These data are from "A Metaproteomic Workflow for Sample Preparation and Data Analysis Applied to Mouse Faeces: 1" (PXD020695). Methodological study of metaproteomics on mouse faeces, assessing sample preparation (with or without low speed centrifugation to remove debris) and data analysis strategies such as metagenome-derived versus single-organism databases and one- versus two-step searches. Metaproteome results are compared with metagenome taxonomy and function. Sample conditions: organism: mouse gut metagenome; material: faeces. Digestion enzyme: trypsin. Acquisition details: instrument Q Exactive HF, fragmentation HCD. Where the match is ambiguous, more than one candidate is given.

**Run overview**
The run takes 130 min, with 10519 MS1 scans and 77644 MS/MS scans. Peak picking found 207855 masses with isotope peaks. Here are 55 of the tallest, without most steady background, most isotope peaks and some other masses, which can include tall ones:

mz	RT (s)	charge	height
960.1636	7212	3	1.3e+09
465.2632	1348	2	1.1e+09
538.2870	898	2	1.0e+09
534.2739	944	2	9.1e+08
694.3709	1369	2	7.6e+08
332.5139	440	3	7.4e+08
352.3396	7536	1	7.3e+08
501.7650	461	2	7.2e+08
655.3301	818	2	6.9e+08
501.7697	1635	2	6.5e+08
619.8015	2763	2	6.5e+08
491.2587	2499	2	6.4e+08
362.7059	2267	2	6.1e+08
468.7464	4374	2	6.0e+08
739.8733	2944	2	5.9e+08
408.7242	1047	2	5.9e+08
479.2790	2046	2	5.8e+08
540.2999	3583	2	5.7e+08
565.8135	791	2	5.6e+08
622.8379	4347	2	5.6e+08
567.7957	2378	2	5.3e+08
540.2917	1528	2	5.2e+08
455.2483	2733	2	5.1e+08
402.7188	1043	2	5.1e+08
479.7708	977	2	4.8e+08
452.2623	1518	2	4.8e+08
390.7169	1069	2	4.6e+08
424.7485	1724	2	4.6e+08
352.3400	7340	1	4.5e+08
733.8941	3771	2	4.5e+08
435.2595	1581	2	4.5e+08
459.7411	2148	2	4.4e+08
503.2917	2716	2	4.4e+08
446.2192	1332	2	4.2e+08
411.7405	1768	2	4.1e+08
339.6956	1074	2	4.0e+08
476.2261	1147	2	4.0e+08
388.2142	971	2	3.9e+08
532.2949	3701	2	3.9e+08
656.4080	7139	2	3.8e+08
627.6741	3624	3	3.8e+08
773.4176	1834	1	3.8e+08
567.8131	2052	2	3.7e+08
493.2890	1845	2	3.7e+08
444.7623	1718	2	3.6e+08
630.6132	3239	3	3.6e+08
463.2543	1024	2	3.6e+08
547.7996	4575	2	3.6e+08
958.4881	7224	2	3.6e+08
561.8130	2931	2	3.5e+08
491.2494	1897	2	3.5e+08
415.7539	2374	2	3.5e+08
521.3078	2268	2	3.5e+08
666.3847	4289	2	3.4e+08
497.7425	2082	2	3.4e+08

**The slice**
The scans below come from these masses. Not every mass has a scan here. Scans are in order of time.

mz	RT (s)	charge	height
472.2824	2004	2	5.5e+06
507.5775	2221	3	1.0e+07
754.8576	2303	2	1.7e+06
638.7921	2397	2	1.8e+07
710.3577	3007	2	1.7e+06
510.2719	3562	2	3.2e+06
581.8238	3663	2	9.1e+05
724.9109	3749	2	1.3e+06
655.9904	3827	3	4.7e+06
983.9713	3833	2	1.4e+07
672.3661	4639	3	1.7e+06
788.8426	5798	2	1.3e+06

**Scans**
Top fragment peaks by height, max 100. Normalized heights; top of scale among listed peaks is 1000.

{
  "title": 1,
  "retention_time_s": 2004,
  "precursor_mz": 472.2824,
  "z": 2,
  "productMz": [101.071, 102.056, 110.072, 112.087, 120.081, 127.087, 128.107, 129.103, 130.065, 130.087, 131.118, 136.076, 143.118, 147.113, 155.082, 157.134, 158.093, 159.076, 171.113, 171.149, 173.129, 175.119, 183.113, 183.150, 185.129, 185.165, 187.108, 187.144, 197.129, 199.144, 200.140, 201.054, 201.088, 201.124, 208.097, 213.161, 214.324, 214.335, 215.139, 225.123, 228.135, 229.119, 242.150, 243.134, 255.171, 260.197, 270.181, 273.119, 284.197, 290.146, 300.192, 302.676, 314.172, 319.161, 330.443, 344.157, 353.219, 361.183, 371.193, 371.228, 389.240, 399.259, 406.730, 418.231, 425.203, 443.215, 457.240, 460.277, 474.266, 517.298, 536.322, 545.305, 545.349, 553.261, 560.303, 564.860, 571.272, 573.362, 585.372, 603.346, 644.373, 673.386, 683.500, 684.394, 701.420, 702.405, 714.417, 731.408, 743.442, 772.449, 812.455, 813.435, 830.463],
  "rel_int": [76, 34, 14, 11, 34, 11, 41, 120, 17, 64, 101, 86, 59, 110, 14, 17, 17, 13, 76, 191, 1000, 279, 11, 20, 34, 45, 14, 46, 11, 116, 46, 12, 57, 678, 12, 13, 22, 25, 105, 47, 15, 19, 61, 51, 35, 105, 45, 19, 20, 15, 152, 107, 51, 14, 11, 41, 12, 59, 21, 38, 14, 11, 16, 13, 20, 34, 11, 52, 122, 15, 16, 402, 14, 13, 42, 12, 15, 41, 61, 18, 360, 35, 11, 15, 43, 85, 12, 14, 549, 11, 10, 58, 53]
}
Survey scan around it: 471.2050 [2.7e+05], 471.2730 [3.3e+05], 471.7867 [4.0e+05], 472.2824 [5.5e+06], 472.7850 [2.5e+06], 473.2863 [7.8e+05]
Proposed sequence: TVVVAIADR
Probability: 99%
Peak annotations:
- 112.09: immonium R-NH3
- 143.12: int(VA-CO)
- 157.13: int(AI-CO)
- 158.09: y1-NH3
- 171.11: int(VA)
- 171.15: int(VV-CO)
- 173.13: a2
- 175.12: y1
- 183.11: b2-H2O
- 185.13: int(AI)
- 199.14: int(VV)
- 201.12: b2
- 270.18: int(VVA)
- 273.12: y2-NH3
- 284.20: int(VAI)
- 290.15: y2
- 300.19: b3
- 344.16: y3-NH3
- 361.18: y3
- 371.19: int(AIAD)
- 399.26: b4
- 457.24: y4-NH3
- 474.27: y4
- 545.31: y5
- 644.37: y6
- 743.44: y7

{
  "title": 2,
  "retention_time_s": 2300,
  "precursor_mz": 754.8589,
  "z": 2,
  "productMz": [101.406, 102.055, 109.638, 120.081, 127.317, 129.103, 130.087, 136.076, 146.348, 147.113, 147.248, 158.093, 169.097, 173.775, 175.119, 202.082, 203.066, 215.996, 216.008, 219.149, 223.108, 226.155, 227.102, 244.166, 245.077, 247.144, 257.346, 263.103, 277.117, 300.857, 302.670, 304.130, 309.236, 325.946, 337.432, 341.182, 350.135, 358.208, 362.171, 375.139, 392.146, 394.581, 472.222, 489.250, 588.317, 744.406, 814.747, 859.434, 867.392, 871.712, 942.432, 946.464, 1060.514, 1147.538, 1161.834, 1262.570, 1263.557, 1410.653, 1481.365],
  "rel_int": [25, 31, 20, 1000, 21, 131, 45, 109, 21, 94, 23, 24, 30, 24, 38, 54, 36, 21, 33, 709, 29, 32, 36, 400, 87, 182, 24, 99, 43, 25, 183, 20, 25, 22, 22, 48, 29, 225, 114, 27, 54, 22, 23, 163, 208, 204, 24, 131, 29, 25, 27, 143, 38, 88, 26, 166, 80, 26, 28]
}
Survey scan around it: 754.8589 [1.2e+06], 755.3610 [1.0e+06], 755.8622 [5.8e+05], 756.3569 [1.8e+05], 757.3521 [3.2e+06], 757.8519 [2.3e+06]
Proposed sequence: VFDSNSDGVVMNPK
Probability: 99%
Peak annotations:
- 120.08: immonium F
- 129.10: y1-H2O
- 130.09: y1-NH3
- 147.11: y1
- 202.08: int(SN)
- 203.07: int(DS)
- 219.15: a2
- 226.16: y2-H2O
- 244.17: y2
- 247.14: b2
- 263.10: int(FD)
- 341.18: y3-NH3
- 350.14: int(FDS)
- 358.21: y3
- 362.17: b3
- 472.22: y4-NH3
- 489.25: y4
- 588.32: y5
- 744.41: y7
- 859.43: y8
- 946.46: y9
- 1060.51: y10
- 1147.54: y11
- 1262.57: y12

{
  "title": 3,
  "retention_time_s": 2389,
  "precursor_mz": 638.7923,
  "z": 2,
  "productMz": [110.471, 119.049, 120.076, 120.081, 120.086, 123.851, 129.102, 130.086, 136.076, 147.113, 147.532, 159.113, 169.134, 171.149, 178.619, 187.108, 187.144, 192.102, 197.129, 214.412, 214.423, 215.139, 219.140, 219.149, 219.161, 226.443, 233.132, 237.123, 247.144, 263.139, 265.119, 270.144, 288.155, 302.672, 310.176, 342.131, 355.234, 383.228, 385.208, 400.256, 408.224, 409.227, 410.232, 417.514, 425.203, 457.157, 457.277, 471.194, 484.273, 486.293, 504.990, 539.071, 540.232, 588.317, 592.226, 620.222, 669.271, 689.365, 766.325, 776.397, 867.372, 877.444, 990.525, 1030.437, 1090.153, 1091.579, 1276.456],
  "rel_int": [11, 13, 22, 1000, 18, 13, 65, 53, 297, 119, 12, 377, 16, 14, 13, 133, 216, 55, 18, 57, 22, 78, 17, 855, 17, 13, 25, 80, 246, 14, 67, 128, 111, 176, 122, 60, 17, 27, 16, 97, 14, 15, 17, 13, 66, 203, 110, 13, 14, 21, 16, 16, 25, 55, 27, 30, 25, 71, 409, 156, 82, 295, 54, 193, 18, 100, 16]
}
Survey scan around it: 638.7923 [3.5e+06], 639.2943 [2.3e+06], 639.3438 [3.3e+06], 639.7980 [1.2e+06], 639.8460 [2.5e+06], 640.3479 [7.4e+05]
Proposed sequence: FVYTPEDDYK
Probability: 99%
Peak annotations:
- 120.08: immonium F
- 129.10: y1-H2O
- 130.09: y1-NH3
- 136.08: immonium Y
- 147.11: y1
- 219.15: a2
- 237.12: int(YT-CO)
- 247.14: b2
- 263.14: int(VY)
- 265.12: int(YT)
- 310.18: y2
- 342.13: int(PED)
- 425.20: y3
- 457.16: int(PEDD)
- 540.23: y4
- 620.22: int(PEDDY)
- 669.27: y5
- 766.33: y6
- 867.37: y7
- 1030.44: y8

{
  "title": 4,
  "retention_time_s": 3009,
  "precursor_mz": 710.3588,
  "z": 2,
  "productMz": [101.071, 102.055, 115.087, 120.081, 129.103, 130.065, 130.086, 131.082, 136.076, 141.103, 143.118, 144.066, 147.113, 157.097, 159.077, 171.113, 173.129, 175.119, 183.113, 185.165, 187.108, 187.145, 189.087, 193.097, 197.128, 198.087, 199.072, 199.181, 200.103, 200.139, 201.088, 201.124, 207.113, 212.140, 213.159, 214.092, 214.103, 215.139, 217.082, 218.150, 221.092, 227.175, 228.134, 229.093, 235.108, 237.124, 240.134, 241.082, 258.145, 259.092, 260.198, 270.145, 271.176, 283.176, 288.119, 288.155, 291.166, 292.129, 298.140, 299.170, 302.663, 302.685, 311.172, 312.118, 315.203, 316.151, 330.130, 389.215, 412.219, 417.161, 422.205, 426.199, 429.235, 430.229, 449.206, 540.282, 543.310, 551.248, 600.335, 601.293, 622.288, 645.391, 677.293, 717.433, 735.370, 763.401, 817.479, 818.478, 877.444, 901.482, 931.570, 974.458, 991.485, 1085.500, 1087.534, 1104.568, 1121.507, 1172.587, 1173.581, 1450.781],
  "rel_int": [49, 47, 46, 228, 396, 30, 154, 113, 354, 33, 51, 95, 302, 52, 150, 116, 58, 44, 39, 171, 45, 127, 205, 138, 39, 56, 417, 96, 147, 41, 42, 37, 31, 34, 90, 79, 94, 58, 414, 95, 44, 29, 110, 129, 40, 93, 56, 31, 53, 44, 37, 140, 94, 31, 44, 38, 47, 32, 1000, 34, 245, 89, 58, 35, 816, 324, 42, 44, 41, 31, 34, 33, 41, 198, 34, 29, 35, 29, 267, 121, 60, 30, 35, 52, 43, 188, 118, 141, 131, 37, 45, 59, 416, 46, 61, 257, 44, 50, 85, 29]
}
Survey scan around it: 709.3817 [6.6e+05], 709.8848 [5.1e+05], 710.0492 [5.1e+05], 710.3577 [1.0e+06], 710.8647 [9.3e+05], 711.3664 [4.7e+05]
Proposed sequence: DTVINNYGIDPAK
Probability: 99%
Peak annotations:
- 129.10: y1-H2O
- 130.09: y1-NH3
- 136.08: immonium Y
- 143.12: int(GI-CO)
- 147.11: y1
- 171.11: int(GI)
- 185.17: int(VI-CO)
- 189.09: a2
- 193.10: int(YG-CO)
- 199.07: b2-H2O
- 200.14: y2-H2O
- 201.12: y2-NH3
- 213.16: int(VI)
- 217.08: b2
- 218.15: y2
- 221.09: int(YG)
- 228.13: int(IN)
- 229.09: int(NN)
- 288.16: a3
- 298.14: b3-H2O
- 315.20: y3
- 316.15: b3
- 412.22: y4-H2O
- 429.24: b4
- 430.23: y4
- 449.21: int(YGID)
- 543.31: y5
- 600.34: y6
- 763.40: y7
- 877.44: y8
- 974.46: y9-NH3
- 991.49: y9
- 1087.53: y10-NH3
- 1104.57: y10

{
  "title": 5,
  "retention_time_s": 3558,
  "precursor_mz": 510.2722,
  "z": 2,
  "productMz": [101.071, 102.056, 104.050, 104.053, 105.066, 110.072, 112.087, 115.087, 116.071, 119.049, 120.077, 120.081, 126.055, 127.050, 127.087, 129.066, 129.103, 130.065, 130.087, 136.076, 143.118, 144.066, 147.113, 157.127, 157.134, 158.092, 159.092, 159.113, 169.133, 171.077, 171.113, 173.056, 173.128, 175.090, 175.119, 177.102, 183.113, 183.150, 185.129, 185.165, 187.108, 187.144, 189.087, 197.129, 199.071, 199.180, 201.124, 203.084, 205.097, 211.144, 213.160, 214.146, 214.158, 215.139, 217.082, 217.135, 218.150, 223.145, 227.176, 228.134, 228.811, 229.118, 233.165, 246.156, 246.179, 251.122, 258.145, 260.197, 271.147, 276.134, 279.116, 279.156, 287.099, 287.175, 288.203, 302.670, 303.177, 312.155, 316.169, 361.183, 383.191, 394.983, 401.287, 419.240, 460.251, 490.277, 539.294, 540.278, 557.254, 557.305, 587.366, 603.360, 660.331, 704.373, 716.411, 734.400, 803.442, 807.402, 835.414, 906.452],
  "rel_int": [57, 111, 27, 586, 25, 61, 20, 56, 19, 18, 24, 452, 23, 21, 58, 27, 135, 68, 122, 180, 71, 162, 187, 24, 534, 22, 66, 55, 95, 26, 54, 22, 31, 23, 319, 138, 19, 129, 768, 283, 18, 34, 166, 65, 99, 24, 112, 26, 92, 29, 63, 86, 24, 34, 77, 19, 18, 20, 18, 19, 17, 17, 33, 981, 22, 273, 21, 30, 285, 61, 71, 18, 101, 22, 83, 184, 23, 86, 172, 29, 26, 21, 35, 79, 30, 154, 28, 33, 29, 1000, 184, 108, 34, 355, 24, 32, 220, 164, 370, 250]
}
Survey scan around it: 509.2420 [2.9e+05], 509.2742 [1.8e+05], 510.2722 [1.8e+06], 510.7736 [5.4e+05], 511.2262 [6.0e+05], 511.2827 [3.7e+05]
Proposed sequence: IAMFPVDAR
Probability: 99%
Peak annotations:
- 104.05: immonium M
- 112.09: immonium R-NH3
- 120.08: immonium F
- 157.13: a2
- 158.09: y1-NH3
- 169.13: int(PV-CO)
- 175.09: int(AM-CO)
- 175.12: y1
- 185.13: b2
- 197.13: int(PV)
- 203.08: int(AM)
- 246.16: y2
- 251.12: int(MF-CO)
- 279.12: int(MF)
- 279.16: y5++
- 312.16: int(PVD)
- 316.17: b3
- 361.18: y3
- 383.19: int(PVDA)
- 460.25: y4
- 539.29: y5-H2O
- 540.28: y5-NH3
- 557.31: y5
- 704.37: y6
- 835.41: y7
- 906.45: y8

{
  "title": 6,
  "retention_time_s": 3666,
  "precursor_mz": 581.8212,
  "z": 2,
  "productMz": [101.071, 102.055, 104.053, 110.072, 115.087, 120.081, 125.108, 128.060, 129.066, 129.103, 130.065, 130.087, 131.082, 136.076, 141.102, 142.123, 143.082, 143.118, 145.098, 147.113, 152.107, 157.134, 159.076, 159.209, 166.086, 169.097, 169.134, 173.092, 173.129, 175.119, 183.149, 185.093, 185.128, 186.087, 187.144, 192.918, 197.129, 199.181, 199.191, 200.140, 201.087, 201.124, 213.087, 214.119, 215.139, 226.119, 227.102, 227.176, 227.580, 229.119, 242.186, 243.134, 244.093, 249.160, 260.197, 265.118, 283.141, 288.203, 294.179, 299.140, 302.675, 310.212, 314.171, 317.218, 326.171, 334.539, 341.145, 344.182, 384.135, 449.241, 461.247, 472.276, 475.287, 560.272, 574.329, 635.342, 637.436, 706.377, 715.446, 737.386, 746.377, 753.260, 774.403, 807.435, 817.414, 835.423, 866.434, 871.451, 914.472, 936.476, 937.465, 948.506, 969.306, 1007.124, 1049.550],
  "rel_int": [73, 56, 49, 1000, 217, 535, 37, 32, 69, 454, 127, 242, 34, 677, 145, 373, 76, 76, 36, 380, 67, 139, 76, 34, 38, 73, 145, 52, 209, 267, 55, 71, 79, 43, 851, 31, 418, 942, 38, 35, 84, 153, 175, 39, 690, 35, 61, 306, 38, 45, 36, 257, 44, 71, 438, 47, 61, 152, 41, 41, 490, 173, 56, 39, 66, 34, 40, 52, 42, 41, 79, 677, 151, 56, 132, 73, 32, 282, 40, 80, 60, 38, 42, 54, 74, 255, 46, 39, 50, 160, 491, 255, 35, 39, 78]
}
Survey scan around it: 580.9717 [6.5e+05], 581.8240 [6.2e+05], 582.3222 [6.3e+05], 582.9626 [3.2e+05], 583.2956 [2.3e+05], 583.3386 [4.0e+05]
Proposed sequence: ITLEAYPDLK
Probability: 99%
Peak annotations:
- 102.06: immonium E
- 129.10: y1-H2O
- 130.09: y1-NH3
- 136.08: immonium Y
- 147.11: y1
- 187.14: a2
- 197.13: b2-H2O
- 215.14: b2
- 242.19: y2-H2O
- 260.20: y2
- 310.21: b3-H2O
- 314.17: int(LEA)
- 326.17: int(PDL)
- 344.18: int(TLE)
- 472.28: y4
- 635.34: y5
- 706.38: y6
- 817.41: y7-H2O
- 835.42: y7
- 948.51: y8
- 1049.55: y9

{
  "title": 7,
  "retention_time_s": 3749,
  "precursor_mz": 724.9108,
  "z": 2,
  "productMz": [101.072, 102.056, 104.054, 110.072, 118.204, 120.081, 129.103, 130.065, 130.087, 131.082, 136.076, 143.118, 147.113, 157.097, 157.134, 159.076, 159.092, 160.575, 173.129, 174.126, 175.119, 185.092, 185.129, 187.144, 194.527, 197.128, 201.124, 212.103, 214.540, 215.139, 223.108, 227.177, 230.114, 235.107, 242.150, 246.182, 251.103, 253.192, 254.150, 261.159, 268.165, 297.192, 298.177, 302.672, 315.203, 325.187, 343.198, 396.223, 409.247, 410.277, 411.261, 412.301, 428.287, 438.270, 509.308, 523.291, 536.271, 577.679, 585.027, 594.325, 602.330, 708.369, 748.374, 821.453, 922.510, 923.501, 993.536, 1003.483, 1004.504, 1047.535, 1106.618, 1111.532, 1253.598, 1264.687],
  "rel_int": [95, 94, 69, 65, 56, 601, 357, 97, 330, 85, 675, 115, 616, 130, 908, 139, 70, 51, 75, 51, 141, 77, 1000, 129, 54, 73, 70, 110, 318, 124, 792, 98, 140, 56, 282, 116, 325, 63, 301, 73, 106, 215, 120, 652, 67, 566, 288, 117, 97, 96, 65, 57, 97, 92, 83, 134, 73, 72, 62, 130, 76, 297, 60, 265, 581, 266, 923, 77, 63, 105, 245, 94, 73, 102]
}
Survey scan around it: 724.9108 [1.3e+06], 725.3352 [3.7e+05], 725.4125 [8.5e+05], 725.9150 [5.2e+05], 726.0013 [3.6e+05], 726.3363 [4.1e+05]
Proposed sequence: LAGTLATLNANYVK
Probability: 99%
Peak annotations:
- 129.10: y1-H2O
- 130.09: y1-NH3
- 131.08: int(GT-CO)
- 136.08: immonium Y
- 147.11: y1
- 157.13: a2
- 159.08: int(GT)
- 185.13: b2
- 187.14: int(TL-CO)
- 197.13: int(TL-H2O)
- 212.10: int(AGT-H2O)
- 215.14: int(TL)
- 230.11: int(AGT)
- 242.15: b3
- 246.18: y2
- 315.20: a4
- 325.19: b4-H2O
- 343.20: b4
- 409.25: y3
- 438.27: b5-H2O
- 509.31: b6-H2O
- 523.29: y4
- 594.33: y5
- 708.37: y6
- 821.45: y7
- 922.51: y8
- 993.54: y9
- 1106.62: y10
- 1264.69: y12

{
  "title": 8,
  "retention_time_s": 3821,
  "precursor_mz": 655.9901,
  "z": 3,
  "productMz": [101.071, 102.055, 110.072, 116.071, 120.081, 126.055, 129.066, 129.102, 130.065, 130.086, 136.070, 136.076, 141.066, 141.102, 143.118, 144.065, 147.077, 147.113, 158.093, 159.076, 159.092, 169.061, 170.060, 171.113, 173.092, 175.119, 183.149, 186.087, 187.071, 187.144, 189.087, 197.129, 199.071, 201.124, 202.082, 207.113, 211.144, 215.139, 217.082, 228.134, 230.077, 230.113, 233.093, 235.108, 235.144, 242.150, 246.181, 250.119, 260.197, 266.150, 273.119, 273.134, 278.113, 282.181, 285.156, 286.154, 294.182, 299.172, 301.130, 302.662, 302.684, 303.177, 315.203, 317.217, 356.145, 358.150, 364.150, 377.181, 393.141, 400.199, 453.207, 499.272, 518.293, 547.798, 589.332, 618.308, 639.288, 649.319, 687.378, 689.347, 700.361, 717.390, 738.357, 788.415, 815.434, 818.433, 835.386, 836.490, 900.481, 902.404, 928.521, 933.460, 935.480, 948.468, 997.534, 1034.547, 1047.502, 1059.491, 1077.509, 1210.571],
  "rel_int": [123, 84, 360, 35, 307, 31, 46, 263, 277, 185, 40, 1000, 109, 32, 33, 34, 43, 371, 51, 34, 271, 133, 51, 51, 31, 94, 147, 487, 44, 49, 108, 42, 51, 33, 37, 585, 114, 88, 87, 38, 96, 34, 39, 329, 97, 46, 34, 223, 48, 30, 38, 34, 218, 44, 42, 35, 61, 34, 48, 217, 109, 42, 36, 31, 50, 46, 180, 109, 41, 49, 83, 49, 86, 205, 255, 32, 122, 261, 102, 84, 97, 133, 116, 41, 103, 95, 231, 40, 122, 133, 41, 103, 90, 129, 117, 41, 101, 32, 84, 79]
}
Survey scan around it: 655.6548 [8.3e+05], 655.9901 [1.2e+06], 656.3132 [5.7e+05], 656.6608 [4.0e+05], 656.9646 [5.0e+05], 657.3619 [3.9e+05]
Proposed sequence: ANLGNWVYNDTQANSAVK with an M+1 precursor
Probability: 95%
Peak annotations:
- 101.07: immonium Q
- 129.10: y1-H2O
- 130.09: y1-NH3
- 136.08: immonium Y
- 147.11: y1
- 158.09: a2
- 159.09: immonium W
- 169.06: b2-NH3
- 186.09: b2
- 246.18: y2
- 273.12: int(ANS)
- 285.16: int(NLG)
- 299.17: b3
- 317.22: y3
- 358.15: int(GNW)
- 377.18: int(VYN)
- 393.14: int(YND)
- 400.20: int(NWV)
- 453.21: b5-NH3
- 518.29: y5
- 589.33: y6
- 639.29: b6-NH3
- 700.36: y7-NH3
- 717.39: y7
- 738.36: b7-NH3
- 818.43: y8
- 933.46: y9
- 1047.50: y10
- 1210.57: y11

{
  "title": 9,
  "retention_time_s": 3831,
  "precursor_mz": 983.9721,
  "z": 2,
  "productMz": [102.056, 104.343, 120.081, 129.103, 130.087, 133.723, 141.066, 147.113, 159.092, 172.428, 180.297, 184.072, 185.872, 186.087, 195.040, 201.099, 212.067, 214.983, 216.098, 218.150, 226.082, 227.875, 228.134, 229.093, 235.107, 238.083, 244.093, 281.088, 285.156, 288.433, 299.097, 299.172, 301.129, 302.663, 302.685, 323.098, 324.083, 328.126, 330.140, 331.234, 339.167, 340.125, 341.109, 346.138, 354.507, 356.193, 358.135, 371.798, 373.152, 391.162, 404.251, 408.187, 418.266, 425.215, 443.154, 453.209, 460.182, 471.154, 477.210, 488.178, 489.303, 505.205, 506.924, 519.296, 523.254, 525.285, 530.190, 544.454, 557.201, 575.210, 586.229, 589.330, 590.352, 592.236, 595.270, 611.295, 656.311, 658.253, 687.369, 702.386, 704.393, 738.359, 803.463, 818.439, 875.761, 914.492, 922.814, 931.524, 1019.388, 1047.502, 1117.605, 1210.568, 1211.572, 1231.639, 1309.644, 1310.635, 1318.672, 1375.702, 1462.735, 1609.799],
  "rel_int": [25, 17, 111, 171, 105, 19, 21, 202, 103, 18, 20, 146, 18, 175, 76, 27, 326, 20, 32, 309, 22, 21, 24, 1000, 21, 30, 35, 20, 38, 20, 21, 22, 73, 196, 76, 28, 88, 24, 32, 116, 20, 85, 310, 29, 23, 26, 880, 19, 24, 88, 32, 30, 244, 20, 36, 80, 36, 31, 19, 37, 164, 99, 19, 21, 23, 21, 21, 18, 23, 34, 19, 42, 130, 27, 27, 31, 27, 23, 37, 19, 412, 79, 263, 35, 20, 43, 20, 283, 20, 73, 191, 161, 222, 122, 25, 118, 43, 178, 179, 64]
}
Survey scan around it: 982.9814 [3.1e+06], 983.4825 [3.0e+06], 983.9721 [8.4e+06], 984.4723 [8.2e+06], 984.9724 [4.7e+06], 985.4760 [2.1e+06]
Proposed sequence: ANLGN[+0.9840]WVYNDTQANSAVK with an M+1 precursor
Probability: 80%
Alternative assignments: ANLGNWVYNDTQANSAVK with an M+2 precursor (10%); something unlisted (10%)
Deamidation and a 13C precursor both add about 1 Da.
Peak annotations (first sequence):
- 129.10: y1-H2O
- 130.09: y1-NH3
- 147.11: y1
- 159.09: immonium W
- 186.09: b2
- 299.17: b3
- 339.17: b4-NH3
- 356.19: b4
- 404.25: y4
- 453.21: b5-H2O
- 589.33: y6
- 738.36: b7-H2O
- 818.44: y8
- 1047.50: y10
- 1210.57: y11
- 1211.57: y11 M+1
- 1309.64: y12

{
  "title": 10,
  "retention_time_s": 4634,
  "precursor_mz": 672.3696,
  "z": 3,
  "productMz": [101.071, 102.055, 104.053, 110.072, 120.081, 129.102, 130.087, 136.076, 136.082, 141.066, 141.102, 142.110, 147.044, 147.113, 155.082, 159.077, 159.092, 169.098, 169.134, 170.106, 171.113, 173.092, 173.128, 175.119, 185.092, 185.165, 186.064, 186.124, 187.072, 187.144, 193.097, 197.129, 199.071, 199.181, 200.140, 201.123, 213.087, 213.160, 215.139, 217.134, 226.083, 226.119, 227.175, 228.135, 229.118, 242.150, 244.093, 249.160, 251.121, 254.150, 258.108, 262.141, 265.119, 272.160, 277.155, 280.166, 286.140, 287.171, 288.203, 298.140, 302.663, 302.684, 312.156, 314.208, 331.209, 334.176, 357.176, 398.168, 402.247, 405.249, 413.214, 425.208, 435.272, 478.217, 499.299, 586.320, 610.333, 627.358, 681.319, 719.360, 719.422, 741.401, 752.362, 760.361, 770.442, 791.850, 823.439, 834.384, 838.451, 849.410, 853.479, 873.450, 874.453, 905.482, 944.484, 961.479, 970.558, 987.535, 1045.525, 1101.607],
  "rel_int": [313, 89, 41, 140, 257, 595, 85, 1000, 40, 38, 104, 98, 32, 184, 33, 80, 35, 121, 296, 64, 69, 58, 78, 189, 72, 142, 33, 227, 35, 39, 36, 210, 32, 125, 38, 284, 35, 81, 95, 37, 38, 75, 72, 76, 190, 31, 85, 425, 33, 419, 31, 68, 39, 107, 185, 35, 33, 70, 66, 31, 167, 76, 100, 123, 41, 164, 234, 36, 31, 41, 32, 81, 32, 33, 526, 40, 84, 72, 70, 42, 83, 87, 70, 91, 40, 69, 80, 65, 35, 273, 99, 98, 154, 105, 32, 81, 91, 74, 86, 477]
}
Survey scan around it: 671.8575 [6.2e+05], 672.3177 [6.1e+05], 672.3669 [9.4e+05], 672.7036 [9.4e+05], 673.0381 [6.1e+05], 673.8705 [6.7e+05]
Proposed sequence: KTENLLATVPVPAGTNFDK
Probability: 90%
Peak annotations:
- 102.06: immonium E
- 120.08: immonium F
- 129.10: y1-H2O
- 130.09: y1-NH3
- 147.11: y1
- 262.14: y2
- 425.21: y8++
- 586.32: b5
- 681.32: y6
- 752.36: y7
- 770.44: b7
- 849.41: y8
- 853.48: b8-H2O
- 970.56: b9
- 1045.53: y10

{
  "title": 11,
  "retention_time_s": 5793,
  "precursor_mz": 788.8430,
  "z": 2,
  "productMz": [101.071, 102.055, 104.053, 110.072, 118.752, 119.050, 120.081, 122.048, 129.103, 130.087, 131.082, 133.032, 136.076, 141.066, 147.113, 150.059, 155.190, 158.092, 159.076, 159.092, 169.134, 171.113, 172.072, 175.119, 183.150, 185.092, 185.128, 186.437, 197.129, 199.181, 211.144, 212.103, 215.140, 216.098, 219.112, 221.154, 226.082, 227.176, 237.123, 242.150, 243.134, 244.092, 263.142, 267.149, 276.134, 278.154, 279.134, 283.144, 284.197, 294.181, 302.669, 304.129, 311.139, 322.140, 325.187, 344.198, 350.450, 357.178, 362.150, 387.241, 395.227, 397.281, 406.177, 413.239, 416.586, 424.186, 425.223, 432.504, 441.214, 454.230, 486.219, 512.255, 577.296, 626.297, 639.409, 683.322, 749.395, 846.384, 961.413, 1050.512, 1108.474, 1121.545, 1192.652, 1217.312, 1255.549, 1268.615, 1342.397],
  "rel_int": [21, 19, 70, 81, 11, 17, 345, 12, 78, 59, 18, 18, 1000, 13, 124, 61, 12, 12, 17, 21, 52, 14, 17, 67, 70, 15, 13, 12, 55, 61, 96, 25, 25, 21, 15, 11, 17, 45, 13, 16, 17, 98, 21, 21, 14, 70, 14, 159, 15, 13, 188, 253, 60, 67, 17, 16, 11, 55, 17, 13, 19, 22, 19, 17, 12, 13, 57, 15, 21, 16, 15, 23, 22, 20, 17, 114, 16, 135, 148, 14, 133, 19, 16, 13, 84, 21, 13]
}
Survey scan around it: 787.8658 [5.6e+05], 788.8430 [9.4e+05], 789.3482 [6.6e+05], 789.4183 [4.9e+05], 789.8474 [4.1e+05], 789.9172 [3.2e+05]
Proposed sequence: GTYFFDYGNSFMK
Probability: 99%
Peak annotations:
- 104.05: immonium M
- 120.08: immonium F
- 129.10: y1-H2O
- 130.09: y1-NH3
- 131.08: a2
- 136.08: immonium Y
- 141.07: b2-H2O
- 147.11: y1
- 159.08: b2
- 172.07: int(GN)
- 278.15: y2
- 283.14: int(YF-CO)
- 304.13: b3-H2O
- 311.14: int(YF)
- 322.14: b3
- 425.22: y3
- 512.26: y4
- 626.30: y5
- 683.32: y6
- 846.38: y7
- 961.41: y8
- 1108.47: y9
- 1255.55: y10

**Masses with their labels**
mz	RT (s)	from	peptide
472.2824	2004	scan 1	TVVVAIADR
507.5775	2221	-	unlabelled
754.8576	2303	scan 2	VFDSNSDGVVMNPK
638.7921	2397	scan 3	FVYTPEDDYK
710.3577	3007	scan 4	DTVINNYGIDPAK
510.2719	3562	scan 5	IAMFPVDAR
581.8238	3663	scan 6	ITLEAYPDLK
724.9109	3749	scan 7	LAGTLATLNANYVK
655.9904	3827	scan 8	ANLGNWVYNDTQANSAVK with an M+1 precursor
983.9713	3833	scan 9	ANLGN[+0.9840]WVYNDTQANSAVK with an M+1 precursor (uncertain)
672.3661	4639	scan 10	KTENLLATVPVPAGTNFDK
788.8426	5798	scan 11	GTYFFDYGNSFMK